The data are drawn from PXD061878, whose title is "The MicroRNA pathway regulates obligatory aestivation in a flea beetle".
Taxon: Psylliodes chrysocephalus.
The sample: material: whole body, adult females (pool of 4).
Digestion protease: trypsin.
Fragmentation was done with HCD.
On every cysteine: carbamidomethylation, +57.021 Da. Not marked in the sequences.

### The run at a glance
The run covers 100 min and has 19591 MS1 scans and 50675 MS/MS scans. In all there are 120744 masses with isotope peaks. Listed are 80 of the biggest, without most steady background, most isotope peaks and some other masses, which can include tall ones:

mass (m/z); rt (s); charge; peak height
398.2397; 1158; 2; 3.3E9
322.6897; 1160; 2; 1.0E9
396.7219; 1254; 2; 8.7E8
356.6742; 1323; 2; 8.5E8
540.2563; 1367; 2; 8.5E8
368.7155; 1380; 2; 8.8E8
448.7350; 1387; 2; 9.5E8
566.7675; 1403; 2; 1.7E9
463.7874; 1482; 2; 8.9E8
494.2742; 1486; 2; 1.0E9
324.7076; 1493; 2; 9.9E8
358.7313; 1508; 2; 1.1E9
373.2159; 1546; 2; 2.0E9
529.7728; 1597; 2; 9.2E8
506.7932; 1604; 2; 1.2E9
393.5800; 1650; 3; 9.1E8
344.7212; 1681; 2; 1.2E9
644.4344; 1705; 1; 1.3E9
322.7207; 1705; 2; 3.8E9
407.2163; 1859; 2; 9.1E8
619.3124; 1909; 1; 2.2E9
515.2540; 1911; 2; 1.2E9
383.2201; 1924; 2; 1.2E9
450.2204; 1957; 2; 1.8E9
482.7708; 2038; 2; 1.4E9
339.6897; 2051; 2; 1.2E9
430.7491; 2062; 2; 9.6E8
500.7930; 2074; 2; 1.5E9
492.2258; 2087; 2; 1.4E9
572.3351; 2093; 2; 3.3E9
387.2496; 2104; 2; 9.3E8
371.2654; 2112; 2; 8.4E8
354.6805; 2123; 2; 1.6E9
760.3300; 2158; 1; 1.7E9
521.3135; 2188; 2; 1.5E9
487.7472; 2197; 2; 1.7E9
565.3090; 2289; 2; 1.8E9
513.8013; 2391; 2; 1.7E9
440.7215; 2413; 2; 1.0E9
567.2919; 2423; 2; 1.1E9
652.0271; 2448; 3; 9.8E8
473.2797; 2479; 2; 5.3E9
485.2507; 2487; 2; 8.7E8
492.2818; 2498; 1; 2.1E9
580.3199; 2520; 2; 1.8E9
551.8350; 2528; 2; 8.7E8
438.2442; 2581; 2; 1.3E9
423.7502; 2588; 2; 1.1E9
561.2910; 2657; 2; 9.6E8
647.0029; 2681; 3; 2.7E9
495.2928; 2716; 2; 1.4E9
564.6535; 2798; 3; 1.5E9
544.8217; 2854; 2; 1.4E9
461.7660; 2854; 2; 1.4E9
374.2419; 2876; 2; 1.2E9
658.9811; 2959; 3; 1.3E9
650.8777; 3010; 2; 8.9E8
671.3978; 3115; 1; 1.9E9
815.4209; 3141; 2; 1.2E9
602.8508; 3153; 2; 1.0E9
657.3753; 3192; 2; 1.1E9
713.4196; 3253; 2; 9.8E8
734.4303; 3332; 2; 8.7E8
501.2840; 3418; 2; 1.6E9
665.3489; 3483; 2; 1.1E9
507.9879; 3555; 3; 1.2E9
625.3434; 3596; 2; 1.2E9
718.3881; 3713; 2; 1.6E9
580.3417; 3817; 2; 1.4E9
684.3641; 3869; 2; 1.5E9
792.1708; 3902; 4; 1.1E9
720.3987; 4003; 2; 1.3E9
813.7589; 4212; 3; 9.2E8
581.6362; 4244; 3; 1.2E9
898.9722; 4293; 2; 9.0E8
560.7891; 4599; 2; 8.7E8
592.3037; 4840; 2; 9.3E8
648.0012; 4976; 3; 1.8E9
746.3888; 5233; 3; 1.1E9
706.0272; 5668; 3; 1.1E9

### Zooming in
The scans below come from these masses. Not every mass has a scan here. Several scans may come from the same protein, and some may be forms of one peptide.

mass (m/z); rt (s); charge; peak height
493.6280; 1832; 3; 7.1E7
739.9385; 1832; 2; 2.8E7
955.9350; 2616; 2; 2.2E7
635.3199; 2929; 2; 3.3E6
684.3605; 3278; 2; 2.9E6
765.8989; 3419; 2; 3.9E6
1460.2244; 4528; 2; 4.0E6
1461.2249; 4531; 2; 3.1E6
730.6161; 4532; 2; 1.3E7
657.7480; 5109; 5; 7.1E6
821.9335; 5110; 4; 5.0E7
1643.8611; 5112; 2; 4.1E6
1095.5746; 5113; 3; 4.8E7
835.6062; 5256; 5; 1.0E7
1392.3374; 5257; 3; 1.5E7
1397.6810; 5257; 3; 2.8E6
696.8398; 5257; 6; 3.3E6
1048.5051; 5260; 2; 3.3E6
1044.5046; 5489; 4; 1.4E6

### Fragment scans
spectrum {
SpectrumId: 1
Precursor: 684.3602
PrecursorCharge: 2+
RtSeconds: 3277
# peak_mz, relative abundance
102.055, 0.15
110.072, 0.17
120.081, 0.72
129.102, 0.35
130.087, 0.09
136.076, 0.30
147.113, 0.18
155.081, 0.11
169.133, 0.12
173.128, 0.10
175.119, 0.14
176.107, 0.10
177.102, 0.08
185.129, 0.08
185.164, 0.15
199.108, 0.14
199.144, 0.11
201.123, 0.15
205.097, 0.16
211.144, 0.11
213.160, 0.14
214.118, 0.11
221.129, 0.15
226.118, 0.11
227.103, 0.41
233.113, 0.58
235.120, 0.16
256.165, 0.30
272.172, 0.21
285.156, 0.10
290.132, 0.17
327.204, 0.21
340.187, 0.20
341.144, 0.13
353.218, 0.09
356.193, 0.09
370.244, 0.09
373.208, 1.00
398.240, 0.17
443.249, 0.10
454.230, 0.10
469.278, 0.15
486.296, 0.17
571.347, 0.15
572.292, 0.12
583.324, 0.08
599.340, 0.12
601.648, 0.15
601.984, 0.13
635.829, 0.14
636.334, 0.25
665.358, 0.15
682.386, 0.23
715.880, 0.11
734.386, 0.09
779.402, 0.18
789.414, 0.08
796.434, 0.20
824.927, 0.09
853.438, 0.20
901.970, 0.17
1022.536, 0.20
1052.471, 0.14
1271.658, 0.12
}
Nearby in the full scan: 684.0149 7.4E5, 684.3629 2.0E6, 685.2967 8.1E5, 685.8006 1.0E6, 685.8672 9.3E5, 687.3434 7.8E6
Sequence: AALAAANVNPEIVD (confident, 99%)
Source protein: Mitochondrial 3-ketoacyl-coa thiolase (PSYICH_LOCUS5255, A0A9P0CS18)
Identified fragments: 102.055 = imm(E); 214.118 = internal-AAA; 233.113 = y2; 256.165 = b3; 285.156 = internal-ANV; 327.204 = b4; 340.187 = internal-PEI; 341.144 = internal-NPE; 356.193 = internal-AANV; 370.244 = a5; 398.240 = b5; 454.230 = internal-NPEI; 469.278 = b6; 572.292 = y5; 583.324 = b7; 665.358 = b8-NH3; 682.386 = b8; 779.402 = b9-NH3; 796.434 = b9; 1022.536 = b11

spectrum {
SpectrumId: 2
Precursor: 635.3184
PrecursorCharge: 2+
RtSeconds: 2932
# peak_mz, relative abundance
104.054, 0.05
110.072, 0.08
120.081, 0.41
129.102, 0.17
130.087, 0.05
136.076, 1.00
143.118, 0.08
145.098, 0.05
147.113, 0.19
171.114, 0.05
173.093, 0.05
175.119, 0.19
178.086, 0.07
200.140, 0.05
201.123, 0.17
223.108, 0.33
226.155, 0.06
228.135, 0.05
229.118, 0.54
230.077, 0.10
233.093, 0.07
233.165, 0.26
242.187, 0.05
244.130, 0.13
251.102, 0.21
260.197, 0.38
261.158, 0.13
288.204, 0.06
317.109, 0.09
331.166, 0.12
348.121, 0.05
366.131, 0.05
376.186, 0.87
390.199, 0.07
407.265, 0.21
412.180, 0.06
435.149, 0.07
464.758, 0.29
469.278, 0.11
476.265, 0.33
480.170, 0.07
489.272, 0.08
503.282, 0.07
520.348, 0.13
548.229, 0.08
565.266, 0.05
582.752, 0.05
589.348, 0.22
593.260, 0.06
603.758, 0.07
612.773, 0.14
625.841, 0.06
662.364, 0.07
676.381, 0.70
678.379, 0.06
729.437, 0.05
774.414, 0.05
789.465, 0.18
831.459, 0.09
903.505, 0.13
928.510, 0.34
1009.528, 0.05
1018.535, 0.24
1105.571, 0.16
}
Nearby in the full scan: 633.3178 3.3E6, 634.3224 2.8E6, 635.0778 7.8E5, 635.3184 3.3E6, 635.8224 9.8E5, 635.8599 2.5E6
Sequence: YSDNLSLGMLR with an M+1 precursor (confident, 99%)
Source protein: Transmembrane 9 superfamily member (PSYICH_LOCUS4068, A0A9P0CN25)
Identified fragments: 104.054 = imm(M); 136.076 = imm(Y); 175.119 = y1; 223.108 = a2; 233.093 = b2-H2O; 251.102 = b2; 288.204 = y2; 317.109 = internal-SDN; 348.121 = b3-H2O; 366.131 = b3; 476.265 = y4; 480.170 = b4; 589.348 = y5; 593.260 = b5; 676.381 = y6; 789.465 = y7; 903.505 = y8; 1018.535 = y9; 1105.571 = y10

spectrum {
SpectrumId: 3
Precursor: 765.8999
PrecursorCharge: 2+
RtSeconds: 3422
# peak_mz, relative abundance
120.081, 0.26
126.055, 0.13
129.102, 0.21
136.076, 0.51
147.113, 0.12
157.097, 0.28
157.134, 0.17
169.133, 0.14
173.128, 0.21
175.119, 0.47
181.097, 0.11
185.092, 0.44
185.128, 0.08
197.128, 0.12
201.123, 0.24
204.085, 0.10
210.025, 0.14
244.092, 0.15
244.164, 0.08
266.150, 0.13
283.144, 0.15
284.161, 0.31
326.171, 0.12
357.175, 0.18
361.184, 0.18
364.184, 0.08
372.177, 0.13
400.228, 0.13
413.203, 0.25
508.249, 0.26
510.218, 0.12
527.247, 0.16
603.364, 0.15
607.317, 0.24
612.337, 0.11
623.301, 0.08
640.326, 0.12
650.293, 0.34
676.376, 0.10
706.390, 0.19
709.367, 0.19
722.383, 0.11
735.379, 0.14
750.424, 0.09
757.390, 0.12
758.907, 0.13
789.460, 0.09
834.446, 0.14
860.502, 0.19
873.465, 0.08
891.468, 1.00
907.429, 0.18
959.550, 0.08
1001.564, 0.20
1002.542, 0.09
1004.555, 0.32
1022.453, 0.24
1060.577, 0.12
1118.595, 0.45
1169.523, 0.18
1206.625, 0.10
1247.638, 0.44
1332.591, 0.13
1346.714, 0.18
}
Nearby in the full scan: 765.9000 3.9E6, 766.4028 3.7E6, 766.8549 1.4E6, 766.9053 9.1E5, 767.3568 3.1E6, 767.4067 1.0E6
Sequence: SPVENLGQVVFGER (confident, 99%)
Source protein: Transmembrane 9 superfamily member (PSYICH_LOCUS4068, A0A9P0CN25)
Identified fragments: 120.081 = imm(F); 157.097 = a2; 169.133 = internal-PV-CO; 175.119 = y1; 185.092 = b2; 197.128 = internal-PV; 244.092 = internal-EN; 266.150 = b3-H2O; 284.161 = b3; 326.171 = internal-PVE; 357.175 = internal-ENL; 361.184 = y3; 413.203 = b4; 508.249 = y4; 510.218 = b5-NH3; 527.247 = b5; 607.317 = y5; 612.337 = a6; 623.301 = b6-NH3; 640.326 = b6; 706.390 = y6; 722.383 = y13^2+; 757.390 = prec-NH3^2+; 834.446 = y7; 873.465 = y8-H2O; 891.468 = y8; 1004.555 = y9; 1118.595 = y10; 1247.638 = y11; 1346.714 = y12
Probably mixed in: SIYFDGDFGDQIR (2+, m/z 766.85): 201.123 = b2; 364.184 = b3; 735.379 = y6; 907.429 = y8; 1022.453 = y9; 1169.523 = y10; 1332.591 = y11

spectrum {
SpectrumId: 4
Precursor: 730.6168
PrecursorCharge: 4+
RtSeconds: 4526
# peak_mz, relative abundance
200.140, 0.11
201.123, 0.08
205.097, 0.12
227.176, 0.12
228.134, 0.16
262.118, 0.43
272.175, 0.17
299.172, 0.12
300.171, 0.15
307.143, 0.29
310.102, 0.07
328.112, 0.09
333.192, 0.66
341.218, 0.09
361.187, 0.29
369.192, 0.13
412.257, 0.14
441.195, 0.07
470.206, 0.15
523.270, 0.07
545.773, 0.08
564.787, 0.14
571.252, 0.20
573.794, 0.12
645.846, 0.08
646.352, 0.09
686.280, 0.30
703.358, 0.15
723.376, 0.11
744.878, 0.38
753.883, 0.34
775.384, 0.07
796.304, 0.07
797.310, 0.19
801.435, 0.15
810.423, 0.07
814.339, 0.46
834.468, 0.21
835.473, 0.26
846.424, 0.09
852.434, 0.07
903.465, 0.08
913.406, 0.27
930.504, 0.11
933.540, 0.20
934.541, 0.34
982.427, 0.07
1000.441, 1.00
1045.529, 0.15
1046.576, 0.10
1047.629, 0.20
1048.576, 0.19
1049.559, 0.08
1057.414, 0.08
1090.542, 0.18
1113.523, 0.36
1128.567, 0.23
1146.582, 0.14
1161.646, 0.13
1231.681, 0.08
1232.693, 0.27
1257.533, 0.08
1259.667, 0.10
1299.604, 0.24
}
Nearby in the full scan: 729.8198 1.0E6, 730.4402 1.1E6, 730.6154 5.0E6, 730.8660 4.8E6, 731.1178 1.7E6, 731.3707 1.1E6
Sequence: FGGVPLGHSPVLEDTIWLSVQDTYCK with an M+1 precursor (confident, 99%)
Source protein: Mitochondrial 3-ketoacyl-coa thiolase (PSYICH_LOCUS5255, A0A9P0CS18)
Identified fragments: 200.140 = internal-VQ-CO; 201.123 = internal-LS; 205.097 = b2; 228.134 = internal-VQ; 262.118 = b3; 272.175 = internal-IW-CO; 300.171 = internal-IW; 307.143 = y2; 333.192 = a4; 361.187 = b4; 470.206 = y3; 571.252 = y4; 645.846 = b13^2+; 646.352 = b13^2+ 13C; 686.280 = y5; 703.358 = b14^2+; 744.878 = b15-H2O^2+; 753.883 = b15^2+; 797.310 = y6-NH3; 810.423 = b16^2+; 814.339 = y6; 852.434 = b9; 903.465 = b17^2+; 913.406 = y7; 982.427 = y8-H2O; 1000.441 = y8; 1113.523 = y9; 1161.646 = b12; 1299.604 = y10

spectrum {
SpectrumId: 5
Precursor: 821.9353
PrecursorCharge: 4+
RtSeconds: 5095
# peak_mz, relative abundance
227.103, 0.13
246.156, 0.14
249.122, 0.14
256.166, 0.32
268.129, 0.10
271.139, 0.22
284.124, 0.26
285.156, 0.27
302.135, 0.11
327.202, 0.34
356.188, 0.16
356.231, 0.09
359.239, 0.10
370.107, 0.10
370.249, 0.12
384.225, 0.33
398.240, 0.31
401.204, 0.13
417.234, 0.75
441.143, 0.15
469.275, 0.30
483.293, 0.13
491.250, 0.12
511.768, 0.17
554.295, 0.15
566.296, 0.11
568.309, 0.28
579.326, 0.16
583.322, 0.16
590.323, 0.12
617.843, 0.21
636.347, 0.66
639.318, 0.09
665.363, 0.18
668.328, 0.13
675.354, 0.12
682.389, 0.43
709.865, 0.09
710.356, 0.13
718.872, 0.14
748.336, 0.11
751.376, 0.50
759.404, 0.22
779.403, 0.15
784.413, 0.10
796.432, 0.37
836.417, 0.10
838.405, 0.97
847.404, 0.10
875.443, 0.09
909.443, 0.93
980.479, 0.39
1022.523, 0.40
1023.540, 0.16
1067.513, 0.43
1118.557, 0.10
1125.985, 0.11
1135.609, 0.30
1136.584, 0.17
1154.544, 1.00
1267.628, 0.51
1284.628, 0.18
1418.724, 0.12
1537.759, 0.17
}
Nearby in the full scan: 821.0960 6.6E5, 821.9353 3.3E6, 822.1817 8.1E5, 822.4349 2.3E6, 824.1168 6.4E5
Compared with scan 1, this peptide measures about 1917.01 Da heavier. Recurring here: that scan's b3, b4, b5, b6, b7, b8, b9 and b11.
Sequence: AALAAANVNPEIVDSVVIGNVISSAASDGGYLAR (confident, 99%)
Source protein: Mitochondrial 3-ketoacyl-coa thiolase (PSYICH_LOCUS5255, A0A9P0CS18)
Identified fragments: 227.103 = internal-PE; 246.156 = y2; 256.166 = b3; 271.139 = internal-GNV; 284.124 = internal-VDS-H2O; 285.156 = internal-ANV; 302.135 = internal-VDS; 327.202 = b4; 359.239 = y3; 384.225 = internal-VIGN; 398.240 = b5; 401.204 = internal-VDSV; 469.275 = b6; 566.296 = b7-NH3; 579.326 = y5; 583.322 = b7; 636.347 = y6; 665.363 = b8-NH3; 682.389 = b8; 751.376 = y7; 779.403 = b9-NH3; 796.432 = b9; 838.405 = y8; 909.443 = y9; 980.479 = y10; 1022.523 = b11; 1067.513 = y11; 1135.609 = b12; 1154.544 = y12; 1267.628 = y13; 1418.724 = b15-H2O; 1537.759 = y16

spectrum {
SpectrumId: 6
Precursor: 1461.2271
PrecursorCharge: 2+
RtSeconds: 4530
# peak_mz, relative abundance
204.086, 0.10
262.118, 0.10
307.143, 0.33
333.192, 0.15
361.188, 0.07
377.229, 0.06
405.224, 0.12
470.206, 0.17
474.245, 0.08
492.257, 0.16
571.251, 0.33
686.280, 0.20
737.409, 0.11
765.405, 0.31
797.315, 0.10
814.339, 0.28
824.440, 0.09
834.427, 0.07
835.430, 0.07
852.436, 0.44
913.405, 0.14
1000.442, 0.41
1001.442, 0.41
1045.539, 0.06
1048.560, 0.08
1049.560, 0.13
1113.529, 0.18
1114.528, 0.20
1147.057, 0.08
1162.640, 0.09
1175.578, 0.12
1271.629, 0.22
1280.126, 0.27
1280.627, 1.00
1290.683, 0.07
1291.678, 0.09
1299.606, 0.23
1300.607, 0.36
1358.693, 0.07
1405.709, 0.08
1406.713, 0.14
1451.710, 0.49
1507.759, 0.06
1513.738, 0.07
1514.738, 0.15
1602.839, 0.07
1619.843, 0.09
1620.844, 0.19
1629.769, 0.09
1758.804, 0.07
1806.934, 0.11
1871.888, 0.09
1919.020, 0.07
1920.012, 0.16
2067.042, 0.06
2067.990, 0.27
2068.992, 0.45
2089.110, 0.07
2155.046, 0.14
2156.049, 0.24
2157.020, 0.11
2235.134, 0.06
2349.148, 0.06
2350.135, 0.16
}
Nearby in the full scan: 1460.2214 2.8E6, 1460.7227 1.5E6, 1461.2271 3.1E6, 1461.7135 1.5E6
Sequence: FGGVPLGHSPVLEDTIWLSVQDTYCK with an M+3 precursor (confident, 99%)
Source protein: Mitochondrial 3-ketoacyl-coa thiolase (PSYICH_LOCUS5255, A0A9P0CS18)
Identified fragments: 262.118 = b3; 307.143 = y2; 333.192 = a4; 361.188 = b4; 405.224 = internal-PLGH; 470.206 = y3; 492.257 = internal-PLGHS; 571.251 = y4; 686.280 = y5; 737.409 = a8; 765.405 = b8; 797.315 = y6-NH3; 814.339 = y6; 824.440 = a9; 834.427 = b9-H2O; 835.430 = b9-H2O 13C; 852.436 = b9; 913.405 = y7; 1000.442 = y8; 1001.442 = y8 13C; 1048.560 = b11; 1049.560 = b11 13C; 1113.529 = y9; 1114.528 = y9 13C; 1290.683 = b13; 1291.678 = b13 13C; 1299.606 = y10; 1300.607 = y10 13C; 1405.709 = b14; 1406.713 = b14 13C; 1513.738 = y12; 1514.738 = y12 13C; 1619.843 = b16; 1620.844 = b16 13C; 1919.020 = b18; 1920.012 = b18 13C

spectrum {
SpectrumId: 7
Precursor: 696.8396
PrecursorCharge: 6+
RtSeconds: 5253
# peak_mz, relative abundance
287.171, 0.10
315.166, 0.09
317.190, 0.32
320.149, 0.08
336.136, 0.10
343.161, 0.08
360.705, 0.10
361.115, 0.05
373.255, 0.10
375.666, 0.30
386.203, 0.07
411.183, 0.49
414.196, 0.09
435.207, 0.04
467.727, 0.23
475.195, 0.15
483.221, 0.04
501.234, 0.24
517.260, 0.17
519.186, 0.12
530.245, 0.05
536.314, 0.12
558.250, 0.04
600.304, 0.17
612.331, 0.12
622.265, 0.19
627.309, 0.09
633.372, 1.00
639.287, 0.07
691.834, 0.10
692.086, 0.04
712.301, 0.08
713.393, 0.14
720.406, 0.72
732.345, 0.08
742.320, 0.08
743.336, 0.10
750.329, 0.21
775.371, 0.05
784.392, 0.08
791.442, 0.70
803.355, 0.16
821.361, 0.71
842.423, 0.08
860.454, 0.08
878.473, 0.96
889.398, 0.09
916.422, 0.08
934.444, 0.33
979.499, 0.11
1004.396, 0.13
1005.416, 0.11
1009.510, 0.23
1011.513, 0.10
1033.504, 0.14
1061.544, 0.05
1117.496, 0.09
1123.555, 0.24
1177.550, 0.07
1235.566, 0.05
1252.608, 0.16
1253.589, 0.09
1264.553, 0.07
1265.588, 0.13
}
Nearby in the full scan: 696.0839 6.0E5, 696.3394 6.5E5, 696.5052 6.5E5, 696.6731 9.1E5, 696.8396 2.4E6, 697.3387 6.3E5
Sequence: LCGSGFQAIVSGLQDIETGCAEISLTGGVENMSASPYVVR with an M+3 precursor (fairly confident, 85%)
Source protein: Mitochondrial 3-ketoacyl-coa thiolase (PSYICH_LOCUS5255, A0A9P0CS18)
Identified fragments: 315.166 = internal-TGGV; 317.190 = y5^2+; 343.161 = internal-VEN; 360.705 = y6^2+; 361.115 = internal-CAE; 373.255 = y3; 386.203 = internal-SGLQ; 414.196 = internal-GLQD; 475.195 = b5; 536.314 = y4; 622.265 = b6; 633.372 = y5; 720.406 = y6; 750.329 = b7; 775.371 = y15-NH3^2+; 791.442 = y7; 803.355 = b8-H2O; 821.361 = b8; 860.454 = y8-H2O; 878.473 = y8; 916.422 = b9-H2O; 934.444 = b9; 1009.510 = y9; 1033.504 = b10; 1123.555 = y10; 1177.550 = b12; 1235.566 = y11-NH3; 1252.608 = y11

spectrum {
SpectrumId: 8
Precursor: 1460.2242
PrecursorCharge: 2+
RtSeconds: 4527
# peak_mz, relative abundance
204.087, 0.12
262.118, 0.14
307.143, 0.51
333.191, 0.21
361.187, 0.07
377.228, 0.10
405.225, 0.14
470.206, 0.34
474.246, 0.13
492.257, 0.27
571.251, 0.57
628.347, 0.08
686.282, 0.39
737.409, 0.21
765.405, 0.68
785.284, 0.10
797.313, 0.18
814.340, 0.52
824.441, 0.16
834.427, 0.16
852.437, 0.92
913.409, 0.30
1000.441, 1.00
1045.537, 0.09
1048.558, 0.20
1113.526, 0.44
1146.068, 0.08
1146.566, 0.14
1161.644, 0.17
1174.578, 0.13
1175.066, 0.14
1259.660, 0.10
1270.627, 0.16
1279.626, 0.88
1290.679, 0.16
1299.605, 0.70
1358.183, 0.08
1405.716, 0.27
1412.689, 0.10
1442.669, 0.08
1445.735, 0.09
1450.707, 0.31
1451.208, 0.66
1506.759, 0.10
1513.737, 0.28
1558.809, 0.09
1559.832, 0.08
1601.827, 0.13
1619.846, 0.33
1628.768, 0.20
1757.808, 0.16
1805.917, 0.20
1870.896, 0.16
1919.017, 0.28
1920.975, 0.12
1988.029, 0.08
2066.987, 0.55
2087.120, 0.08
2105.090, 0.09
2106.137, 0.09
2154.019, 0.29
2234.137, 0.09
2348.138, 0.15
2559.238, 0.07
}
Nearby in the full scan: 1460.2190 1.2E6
Sequence: FGGVPLGHSPVLEDTIWLSVQDTYCK with an M+1 precursor (confident, 99%)
Source protein: Mitochondrial 3-ketoacyl-coa thiolase (PSYICH_LOCUS5255, A0A9P0CS18)
Identified fragments: 262.118 = b3; 307.143 = y2; 333.191 = a4; 361.187 = b4; 405.225 = internal-PLGH; 470.206 = y3; 492.257 = internal-PLGHS; 571.251 = y4; 628.347 = b7; 686.282 = y5; 737.409 = a8; 765.405 = b8; 797.313 = y6-NH3; 814.340 = y6; 824.441 = a9; 834.427 = b9-H2O; 852.437 = b9; 913.409 = y7; 1000.441 = y8; 1048.558 = b11; 1113.526 = y9; 1146.068 = y19^2+; 1146.566 = y19^2+ 13C; 1161.644 = b12; 1270.627 = y22-H2O^2+; 1279.626 = y22^2+; 1290.679 = b13; 1299.605 = y10; 1405.716 = b14; 1412.689 = y11; 1450.707 = prec-H2O^2+; 1451.208 = prec-NH3^2+; 1506.759 = b15; 1513.737 = y12; 1601.827 = b16-H2O; 1619.846 = b16; 1628.768 = y13; 1757.808 = y14; 1805.917 = b17; 1870.896 = y15; 1919.017 = b18; 1988.029 = b19-H2O; 2105.090 = b20; 2348.138 = y20

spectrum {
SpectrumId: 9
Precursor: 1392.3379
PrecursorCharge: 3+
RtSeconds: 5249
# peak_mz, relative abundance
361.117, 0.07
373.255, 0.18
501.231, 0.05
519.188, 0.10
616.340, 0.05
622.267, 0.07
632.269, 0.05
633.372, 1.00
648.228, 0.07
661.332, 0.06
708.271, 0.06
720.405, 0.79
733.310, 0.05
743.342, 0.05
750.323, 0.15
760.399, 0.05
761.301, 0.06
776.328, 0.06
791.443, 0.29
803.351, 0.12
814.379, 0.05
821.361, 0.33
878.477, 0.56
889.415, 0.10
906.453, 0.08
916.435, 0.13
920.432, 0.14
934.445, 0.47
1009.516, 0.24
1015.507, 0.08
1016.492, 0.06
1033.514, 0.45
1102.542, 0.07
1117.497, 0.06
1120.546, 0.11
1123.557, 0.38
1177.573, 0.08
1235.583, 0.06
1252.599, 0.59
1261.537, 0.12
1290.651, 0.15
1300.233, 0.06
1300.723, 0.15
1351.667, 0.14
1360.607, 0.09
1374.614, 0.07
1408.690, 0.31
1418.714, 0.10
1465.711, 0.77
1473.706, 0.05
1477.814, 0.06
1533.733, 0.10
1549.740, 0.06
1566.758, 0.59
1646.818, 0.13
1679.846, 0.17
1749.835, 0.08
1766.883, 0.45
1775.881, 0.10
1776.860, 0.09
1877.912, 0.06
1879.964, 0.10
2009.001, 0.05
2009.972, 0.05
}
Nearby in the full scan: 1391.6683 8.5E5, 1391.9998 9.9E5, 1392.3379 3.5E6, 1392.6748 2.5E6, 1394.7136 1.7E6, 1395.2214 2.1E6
Sequence: LCGSGFQAIVSGLQDIETGCAEISLTGGVENMSASPYVVR with an M+2 precursor (confident, 99%)
Source protein: Mitochondrial 3-ketoacyl-coa thiolase (PSYICH_LOCUS5255, A0A9P0CS18)
Identified fragments: 361.117 = internal-CAE; 373.255 = y3; 616.340 = y5-NH3; 622.267 = b6; 633.372 = y5; 720.405 = y6; 750.323 = b7; 791.443 = y7; 803.351 = b8-H2O; 821.361 = b8; 878.477 = y8; 906.453 = a9; 916.435 = b9-H2O; 934.445 = b9; 1009.516 = y9; 1015.507 = b10-H2O; 1016.492 = b10-NH3; 1033.514 = b10; 1102.542 = b11-H2O; 1120.546 = b11; 1123.557 = y10; 1177.573 = b12; 1235.583 = y11-NH3; 1252.599 = y11; 1290.651 = b13; 1351.667 = y12; 1408.690 = y13; 1418.714 = b14; 1465.711 = y14; 1533.733 = b15; 1549.740 = y15-NH3; 1566.758 = y15; 1646.818 = b16; 1679.846 = y16; 1749.835 = y17-NH3; 1766.883 = y17; 1879.964 = y18; 2009.001 = y19

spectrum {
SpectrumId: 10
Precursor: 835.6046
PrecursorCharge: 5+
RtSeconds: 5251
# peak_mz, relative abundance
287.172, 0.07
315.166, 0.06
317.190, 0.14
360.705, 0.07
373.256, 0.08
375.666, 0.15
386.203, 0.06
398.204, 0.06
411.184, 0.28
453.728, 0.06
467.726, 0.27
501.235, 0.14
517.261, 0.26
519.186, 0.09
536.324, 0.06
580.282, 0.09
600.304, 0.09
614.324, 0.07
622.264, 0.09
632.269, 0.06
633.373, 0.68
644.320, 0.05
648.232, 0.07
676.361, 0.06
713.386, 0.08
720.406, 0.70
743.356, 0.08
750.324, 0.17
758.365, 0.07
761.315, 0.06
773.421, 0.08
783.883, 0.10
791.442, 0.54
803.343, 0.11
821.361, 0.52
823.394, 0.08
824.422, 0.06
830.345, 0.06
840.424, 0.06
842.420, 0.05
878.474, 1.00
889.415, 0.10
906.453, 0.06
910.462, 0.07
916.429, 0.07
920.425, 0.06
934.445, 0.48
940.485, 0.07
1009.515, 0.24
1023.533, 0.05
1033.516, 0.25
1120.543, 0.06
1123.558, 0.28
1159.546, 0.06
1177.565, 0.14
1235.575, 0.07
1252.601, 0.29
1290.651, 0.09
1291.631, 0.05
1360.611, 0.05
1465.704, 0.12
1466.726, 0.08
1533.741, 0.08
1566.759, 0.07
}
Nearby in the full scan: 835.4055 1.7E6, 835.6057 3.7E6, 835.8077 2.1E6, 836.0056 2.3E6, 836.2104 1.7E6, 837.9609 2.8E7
Sequence: LCGSGFQAIVSGLQDIETGCAEISLTGGVENMSASPYVVR with an M+1 precursor (confident, 98%)
Source protein: Mitochondrial 3-ketoacyl-coa thiolase (PSYICH_LOCUS5255, A0A9P0CS18)
Identified fragments: 315.166 = internal-TGGV; 317.190 = y5^2+; 360.705 = y6^2+; 373.256 = y3; 386.203 = internal-SGLQ; 536.324 = y4; 622.264 = b6; 633.373 = y5; 720.406 = y6; 750.324 = b7; 783.883 = y15^2+; 791.442 = y7; 803.343 = b8-H2O; 821.361 = b8; 840.424 = y16^2+; 878.474 = y8; 906.453 = a9; 916.429 = b9-H2O; 934.445 = b9; 940.485 = y18^2+; 1009.515 = y9; 1033.516 = b10; 1120.543 = b11; 1123.558 = y10; 1159.546 = b12-H2O; 1177.565 = b12; 1235.575 = y11-NH3; 1252.601 = y11; 1290.651 = b13; 1465.704 = y14; 1533.741 = b15; 1566.759 = y15

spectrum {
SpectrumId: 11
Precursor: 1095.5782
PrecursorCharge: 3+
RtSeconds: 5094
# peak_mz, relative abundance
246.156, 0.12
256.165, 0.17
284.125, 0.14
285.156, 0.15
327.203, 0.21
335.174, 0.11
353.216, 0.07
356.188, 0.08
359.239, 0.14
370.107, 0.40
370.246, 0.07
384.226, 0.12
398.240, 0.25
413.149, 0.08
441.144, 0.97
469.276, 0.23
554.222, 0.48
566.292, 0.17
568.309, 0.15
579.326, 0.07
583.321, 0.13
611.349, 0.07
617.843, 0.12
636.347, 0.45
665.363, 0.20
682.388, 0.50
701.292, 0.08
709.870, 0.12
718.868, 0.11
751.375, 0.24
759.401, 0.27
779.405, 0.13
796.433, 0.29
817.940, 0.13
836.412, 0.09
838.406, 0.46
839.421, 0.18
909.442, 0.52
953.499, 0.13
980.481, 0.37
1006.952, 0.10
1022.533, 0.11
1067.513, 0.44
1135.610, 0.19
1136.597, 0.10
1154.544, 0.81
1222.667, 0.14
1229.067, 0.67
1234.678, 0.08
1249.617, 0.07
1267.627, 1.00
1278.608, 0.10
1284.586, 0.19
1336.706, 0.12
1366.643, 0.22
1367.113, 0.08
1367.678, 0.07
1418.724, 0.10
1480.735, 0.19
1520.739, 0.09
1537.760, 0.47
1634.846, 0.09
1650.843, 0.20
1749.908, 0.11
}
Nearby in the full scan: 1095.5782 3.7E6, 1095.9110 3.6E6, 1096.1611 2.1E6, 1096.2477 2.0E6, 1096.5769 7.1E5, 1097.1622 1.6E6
Same neutral mass as scan 5, in a different charge state and at about the same time. Recurring here: that scan's y7, y8, y9, y10, y11, y12, y13 and y16.
Sequence: AALAAANVNPEIVDSVVIGNVISSAASDGGYLAR (confident, 99%)
Source protein: Mitochondrial 3-ketoacyl-coa thiolase (PSYICH_LOCUS5255, A0A9P0CS18)
Identified fragments: 246.156 = y2; 256.165 = b3; 285.156 = internal-ANV; 327.203 = b4; 359.239 = y3; 370.246 = a5; 384.226 = internal-VIGN; 398.240 = b5; 469.276 = b6; 566.292 = b7-NH3; 579.326 = y5; 583.321 = b7; 636.347 = y6; 665.363 = b8-NH3; 682.388 = b8; 751.375 = y7; 779.405 = b9-NH3; 796.433 = b9; 838.406 = y8; 909.442 = y9; 980.481 = y10; 1022.533 = b11; 1067.513 = y11; 1135.610 = b12; 1154.544 = y12; 1234.678 = b13; 1249.617 = y13-H2O; 1267.627 = y13; 1418.724 = b15-H2O; 1480.735 = y15; 1520.739 = y16-NH3; 1537.760 = y16; 1650.843 = y17; 1749.908 = y18

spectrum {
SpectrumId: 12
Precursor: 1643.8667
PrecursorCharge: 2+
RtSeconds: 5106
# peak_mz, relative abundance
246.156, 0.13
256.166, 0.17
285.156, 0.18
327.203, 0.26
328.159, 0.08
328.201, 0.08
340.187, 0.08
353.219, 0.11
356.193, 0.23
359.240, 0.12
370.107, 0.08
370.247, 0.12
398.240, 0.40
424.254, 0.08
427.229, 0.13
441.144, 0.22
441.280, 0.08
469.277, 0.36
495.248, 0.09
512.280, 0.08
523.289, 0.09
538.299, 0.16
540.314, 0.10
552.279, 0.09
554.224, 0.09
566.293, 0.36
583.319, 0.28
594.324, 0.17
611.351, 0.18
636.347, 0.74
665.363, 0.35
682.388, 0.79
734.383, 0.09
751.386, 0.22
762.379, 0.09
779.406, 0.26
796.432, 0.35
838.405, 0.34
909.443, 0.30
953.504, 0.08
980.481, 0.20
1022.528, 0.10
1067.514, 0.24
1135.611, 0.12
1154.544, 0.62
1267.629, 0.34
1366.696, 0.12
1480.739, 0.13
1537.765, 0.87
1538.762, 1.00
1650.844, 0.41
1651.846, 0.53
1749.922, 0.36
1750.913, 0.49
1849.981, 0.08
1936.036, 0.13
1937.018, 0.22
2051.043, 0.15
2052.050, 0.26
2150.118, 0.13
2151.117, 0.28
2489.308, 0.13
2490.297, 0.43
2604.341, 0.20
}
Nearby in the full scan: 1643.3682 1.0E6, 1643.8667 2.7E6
Sequence: AALAAANVNPEIVDSVVIGNVISSAASDGGYLAR with an M+2 precursor (confident, 99%)
Source protein: Mitochondrial 3-ketoacyl-coa thiolase (PSYICH_LOCUS5255, A0A9P0CS18)
Identified fragments: 246.156 = y2; 256.166 = b3; 285.156 = internal-ANV; 327.203 = b4; 328.159 = internal-NVN; 340.187 = internal-PEI; 356.193 = internal-AANV; 359.240 = y3; 370.247 = a5; 398.240 = b5; 441.280 = a6; 469.277 = b6; 566.293 = b7-NH3; 583.319 = b7; 636.347 = y6; 665.363 = b8-NH3; 682.388 = b8; 779.406 = b9-NH3; 796.432 = b9; 838.405 = y8; 909.443 = y9; 980.481 = y10; 1022.528 = b11; 1067.514 = y11; 1135.611 = b12; 1154.544 = y12; 1267.629 = y13; 1366.696 = y14; 1480.739 = y15; 1537.765 = y16; 1538.762 = y16 13C; 1650.844 = y17; 1651.846 = y17 13C; 1749.922 = y18; 1750.913 = y18 13C; 2051.043 = y21; 2052.050 = y21 13C; 2150.118 = y22; 2151.117 = y22 13C; 2489.308 = y25; 2490.297 = y25 13C

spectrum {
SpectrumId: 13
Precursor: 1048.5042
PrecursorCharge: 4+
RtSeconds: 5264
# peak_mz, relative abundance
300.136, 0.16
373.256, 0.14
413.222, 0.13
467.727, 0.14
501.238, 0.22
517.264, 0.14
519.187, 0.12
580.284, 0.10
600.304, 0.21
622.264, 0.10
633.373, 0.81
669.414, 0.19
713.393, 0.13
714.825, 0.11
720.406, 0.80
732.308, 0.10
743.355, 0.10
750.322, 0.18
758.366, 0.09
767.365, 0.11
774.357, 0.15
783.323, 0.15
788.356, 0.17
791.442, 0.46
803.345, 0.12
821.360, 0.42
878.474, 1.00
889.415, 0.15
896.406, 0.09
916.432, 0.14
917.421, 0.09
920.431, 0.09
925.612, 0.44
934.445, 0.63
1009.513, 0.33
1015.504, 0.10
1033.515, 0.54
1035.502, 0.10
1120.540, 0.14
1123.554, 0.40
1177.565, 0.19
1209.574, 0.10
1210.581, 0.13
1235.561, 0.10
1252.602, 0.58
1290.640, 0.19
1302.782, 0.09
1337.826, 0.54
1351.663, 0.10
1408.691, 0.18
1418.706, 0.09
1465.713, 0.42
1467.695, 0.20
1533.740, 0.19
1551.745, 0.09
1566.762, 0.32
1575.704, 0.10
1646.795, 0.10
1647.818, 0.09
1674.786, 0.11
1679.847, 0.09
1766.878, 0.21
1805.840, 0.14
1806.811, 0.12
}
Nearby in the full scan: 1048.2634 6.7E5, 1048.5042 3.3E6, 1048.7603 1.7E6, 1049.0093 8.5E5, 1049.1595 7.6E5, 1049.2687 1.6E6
Sequence: LCGSGFQAIVSGLQDIETGCAEISLTGGVENM[+15.9949]SASPYVVR with an M+2 precursor (fairly confident, 85%)
Source protein: Mitochondrial 3-ketoacyl-coa thiolase (PSYICH_LOCUS5255, A0A9P0CS18)
Identified fragments: 373.256 = y3; 622.264 = b6; 633.373 = y5; 720.406 = y6; 732.308 = b7-H2O; 750.322 = b7; 791.442 = y7; 803.345 = b8-H2O; 821.360 = b8; 878.474 = y8; 916.432 = b9-H2O; 917.421 = b9-NH3; 934.445 = b9; 1015.504 = b10-H2O; 1033.515 = b10; 1120.540 = b11; 1177.565 = b12; 1290.640 = b13; 1418.706 = b14; 1533.740 = b15

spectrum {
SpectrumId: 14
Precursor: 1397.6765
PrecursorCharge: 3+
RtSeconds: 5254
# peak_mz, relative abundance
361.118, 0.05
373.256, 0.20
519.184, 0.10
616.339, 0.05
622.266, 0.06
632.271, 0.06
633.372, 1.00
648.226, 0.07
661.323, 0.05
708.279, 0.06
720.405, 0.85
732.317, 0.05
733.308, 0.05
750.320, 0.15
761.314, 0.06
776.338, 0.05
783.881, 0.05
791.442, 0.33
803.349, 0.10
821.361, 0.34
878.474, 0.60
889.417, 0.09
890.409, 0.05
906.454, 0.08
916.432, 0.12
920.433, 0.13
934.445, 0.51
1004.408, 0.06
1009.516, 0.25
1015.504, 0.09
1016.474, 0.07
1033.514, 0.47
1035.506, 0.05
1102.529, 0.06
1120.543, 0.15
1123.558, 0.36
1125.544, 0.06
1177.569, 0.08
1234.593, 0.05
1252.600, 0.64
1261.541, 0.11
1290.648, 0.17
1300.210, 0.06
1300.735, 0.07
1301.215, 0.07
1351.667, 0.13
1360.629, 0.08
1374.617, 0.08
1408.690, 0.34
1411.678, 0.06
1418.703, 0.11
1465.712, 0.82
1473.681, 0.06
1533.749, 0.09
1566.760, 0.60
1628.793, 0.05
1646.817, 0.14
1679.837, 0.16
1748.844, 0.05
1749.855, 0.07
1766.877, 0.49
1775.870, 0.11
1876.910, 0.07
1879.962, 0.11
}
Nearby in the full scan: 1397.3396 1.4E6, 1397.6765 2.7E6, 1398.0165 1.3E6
Sequence: LCGSGFQAIVSGLQDIETGCAEISLTGGVENM[+15.9949]SASPYVVR with an M+2 precursor (fairly confident, 85%)
Source protein: Mitochondrial 3-ketoacyl-coa thiolase (PSYICH_LOCUS5255, A0A9P0CS18)
Identified fragments: 361.118 = internal-CAE; 373.256 = y3; 622.266 = b6; 633.372 = y5; 720.405 = y6; 732.317 = b7-H2O; 750.320 = b7; 791.442 = y7; 803.349 = b8-H2O; 821.361 = b8; 878.474 = y8; 906.454 = a9; 916.432 = b9-H2O; 934.445 = b9; 1015.504 = b10-H2O; 1033.514 = b10; 1102.529 = b11-H2O; 1120.543 = b11; 1177.569 = b12; 1290.648 = b13; 1418.703 = b14; 1533.749 = b15; 1646.817 = b16; 1775.870 = b17; 1876.910 = b18

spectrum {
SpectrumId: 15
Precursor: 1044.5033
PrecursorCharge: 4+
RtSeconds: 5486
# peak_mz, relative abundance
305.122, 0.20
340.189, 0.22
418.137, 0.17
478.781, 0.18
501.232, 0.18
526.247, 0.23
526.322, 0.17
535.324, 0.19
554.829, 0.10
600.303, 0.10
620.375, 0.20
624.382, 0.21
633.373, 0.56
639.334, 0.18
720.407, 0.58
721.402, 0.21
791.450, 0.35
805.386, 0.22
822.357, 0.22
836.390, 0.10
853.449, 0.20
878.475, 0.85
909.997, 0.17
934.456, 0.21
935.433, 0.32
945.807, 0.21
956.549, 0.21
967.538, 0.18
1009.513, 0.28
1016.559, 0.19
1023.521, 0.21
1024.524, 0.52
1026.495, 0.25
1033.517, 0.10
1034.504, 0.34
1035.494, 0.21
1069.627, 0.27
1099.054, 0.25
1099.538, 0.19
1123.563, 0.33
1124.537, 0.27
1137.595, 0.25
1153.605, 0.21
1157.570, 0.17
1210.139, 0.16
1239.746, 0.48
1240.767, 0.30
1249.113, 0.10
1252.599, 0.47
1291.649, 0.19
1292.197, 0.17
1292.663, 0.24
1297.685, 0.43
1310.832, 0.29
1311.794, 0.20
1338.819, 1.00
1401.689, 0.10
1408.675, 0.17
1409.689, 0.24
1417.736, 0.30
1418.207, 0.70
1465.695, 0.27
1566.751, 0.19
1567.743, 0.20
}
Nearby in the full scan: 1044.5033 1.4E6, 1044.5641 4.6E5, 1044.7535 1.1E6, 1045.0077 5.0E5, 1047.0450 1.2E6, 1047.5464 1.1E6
Sequence: LCGSGFQ[+0.9840]AIVSGLQDIETGCAEISLTGGVENMSASPYVVR with an M+1 precursor (leaning, 70%) or LCGSGFQAIVSGLQDIETGCAEISLTGGVENMSASPYVVR with an M+2 precursor (doubtful, 15%)
Source protein: Mitochondrial 3-ketoacyl-coa thiolase (PSYICH_LOCUS5255, A0A9P0CS18)
Identified fragments (first sequence): 418.137 = internal-GCAE; 633.373 = y5; 720.407 = y6; 791.450 = y7; 822.357 = b8; 878.475 = y8; 935.433 = b9; 1009.513 = y9; 1034.504 = b10; 1123.563 = y10; 1252.599 = y11; 1291.649 = b13; 1401.689 = b14-H2O; 1408.675 = y13; 1409.689 = y13 13C; 1465.695 = y14; 1566.751 = y15; 1567.743 = y15 13C

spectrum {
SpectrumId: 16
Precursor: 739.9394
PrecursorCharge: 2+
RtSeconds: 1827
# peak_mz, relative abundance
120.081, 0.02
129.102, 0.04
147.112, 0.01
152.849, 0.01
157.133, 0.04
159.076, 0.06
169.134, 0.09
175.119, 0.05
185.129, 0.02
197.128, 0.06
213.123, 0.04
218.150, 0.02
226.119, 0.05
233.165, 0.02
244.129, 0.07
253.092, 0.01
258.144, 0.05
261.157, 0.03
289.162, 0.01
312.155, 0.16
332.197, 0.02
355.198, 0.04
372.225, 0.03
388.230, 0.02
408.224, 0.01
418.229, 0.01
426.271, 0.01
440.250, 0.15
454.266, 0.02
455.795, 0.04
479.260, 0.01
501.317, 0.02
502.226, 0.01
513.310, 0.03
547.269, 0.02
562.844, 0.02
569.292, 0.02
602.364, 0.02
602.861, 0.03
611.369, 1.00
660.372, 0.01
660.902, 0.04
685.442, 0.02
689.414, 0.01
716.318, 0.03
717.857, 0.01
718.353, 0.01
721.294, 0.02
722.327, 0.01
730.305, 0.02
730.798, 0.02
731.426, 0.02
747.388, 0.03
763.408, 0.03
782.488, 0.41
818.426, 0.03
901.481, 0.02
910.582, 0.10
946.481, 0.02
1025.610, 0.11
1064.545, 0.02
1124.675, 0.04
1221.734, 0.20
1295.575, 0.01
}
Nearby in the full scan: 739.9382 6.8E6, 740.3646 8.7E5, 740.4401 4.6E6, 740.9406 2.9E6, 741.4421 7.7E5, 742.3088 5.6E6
Sequence: TGVPVDKPALIVNR (confident, 99%)
Source protein: Mitochondrial 3-ketoacyl-coa thiolase (PSYICH_LOCUS5255, A0A9P0CS18)
Identified fragments: 157.133 = internal-AL-CO; 159.076 = b2; 169.134 = internal-VP-CO; 175.119 = y1; 185.129 = internal-AL; 197.128 = internal-VP; 244.129 = internal-DK; 258.144 = b3; 289.162 = y2; 312.155 = internal-PVD; 355.198 = b4; 388.230 = y3; 426.271 = a5; 440.250 = internal-PVDK; 454.266 = b5; 455.795 = y8^2+; 501.317 = y4; 513.310 = y9^2+; 562.844 = y10^2+; 569.292 = b6; 602.364 = y11-H2O^2+; 602.861 = y11-NH3^2+; 611.369 = y11^2+; 660.902 = y12^2+; 685.442 = y6; 689.414 = y13^2+; 731.426 = prec-NH3^2+; 782.488 = y7; 910.582 = y8; 1025.610 = y9; 1124.675 = y10; 1221.734 = y11

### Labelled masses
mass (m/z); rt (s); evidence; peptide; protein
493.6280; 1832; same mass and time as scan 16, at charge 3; TGVPVDKPALIVNR; Mitochondrial 3-ketoacyl-coa thiolase (A0A9P0CS18)
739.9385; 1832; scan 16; TGVPVDKPALIVNR; Mitochondrial 3-ketoacyl-coa thiolase (A0A9P0CS18)
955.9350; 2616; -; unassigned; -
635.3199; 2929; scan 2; YSDNLSLGMLR with an M+1 precursor; Transmembrane 9 superfamily member (A0A9P0CN25)
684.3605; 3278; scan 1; AALAAANVNPEIVD; Mitochondrial 3-ketoacyl-coa thiolase (A0A9P0CS18)
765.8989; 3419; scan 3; SPVENLGQVVFGER; Transmembrane 9 superfamily member (A0A9P0CN25)
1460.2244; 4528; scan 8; FGGVPLGHSPVLEDTIWLSVQDTYCK with an M+1 precursor; Mitochondrial 3-ketoacyl-coa thiolase (A0A9P0CS18)
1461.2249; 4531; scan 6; FGGVPLGHSPVLEDTIWLSVQDTYCK with an M+3 precursor; Mitochondrial 3-ketoacyl-coa thiolase (A0A9P0CS18)
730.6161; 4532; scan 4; FGGVPLGHSPVLEDTIWLSVQDTYCK with an M+1 precursor; Mitochondrial 3-ketoacyl-coa thiolase (A0A9P0CS18)
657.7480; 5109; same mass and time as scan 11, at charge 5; AALAAANVNPEIVDSVVIGNVISSAASDGGYLAR; Mitochondrial 3-ketoacyl-coa thiolase (A0A9P0CS18)
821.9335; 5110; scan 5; AALAAANVNPEIVDSVVIGNVISSAASDGGYLAR; Mitochondrial 3-ketoacyl-coa thiolase (A0A9P0CS18)
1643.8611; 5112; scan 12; AALAAANVNPEIVDSVVIGNVISSAASDGGYLAR with an M+2 precursor; Mitochondrial 3-ketoacyl-coa thiolase (A0A9P0CS18)
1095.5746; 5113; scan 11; AALAAANVNPEIVDSVVIGNVISSAASDGGYLAR; Mitochondrial 3-ketoacyl-coa thiolase (A0A9P0CS18)
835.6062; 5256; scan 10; LCGSGFQAIVSGLQDIETGCAEISLTGGVENMSASPYVVR with an M+1 precursor; Mitochondrial 3-ketoacyl-coa thiolase (A0A9P0CS18)
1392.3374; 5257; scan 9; LCGSGFQAIVSGLQDIETGCAEISLTGGVENMSASPYVVR with an M+2 precursor; Mitochondrial 3-ketoacyl-coa thiolase (A0A9P0CS18)
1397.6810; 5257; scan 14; LCGSGFQAIVSGLQDIETGCAEISLTGGVENM[+15.9949]SASPYVVR with an M+2 precursor; Mitochondrial 3-ketoacyl-coa thiolase (A0A9P0CS18)
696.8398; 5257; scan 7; LCGSGFQAIVSGLQDIETGCAEISLTGGVENMSASPYVVR with an M+3 precursor; Mitochondrial 3-ketoacyl-coa thiolase (A0A9P0CS18)
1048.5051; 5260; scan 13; LCGSGFQAIVSGLQDIETGCAEISLTGGVENM[+15.9949]SASPYVVR with an M+2 precursor; Mitochondrial 3-ketoacyl-coa thiolase (A0A9P0CS18)
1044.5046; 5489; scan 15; LCGSGFQ[+0.9840]AIVSGLQDIETGCAEISLTGGVENMSASPYVVR with an M+1 precursor (uncertain); Mitochondrial 3-ketoacyl-coa thiolase (A0A9P0CS18)

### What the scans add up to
- Scans 1, 4, 5, 6, 7, 8, 9, 10, 11, 12, 13, 14, 15 and 16: 5 peptides of Mitochondrial 3-ketoacyl-coa thiolase (PSYICH_LOCUS5255, A0A9P0CS18). These scans cover residues 40-73, 79-132 and 136-161 of its 399 residues.
- Scans 2 and 3: 2 peptides of Transmembrane 9 superfamily member (PSYICH_LOCUS4068, A0A9P0CN25). These scans cover residues 74-87 and 116-126 of its 647 residues.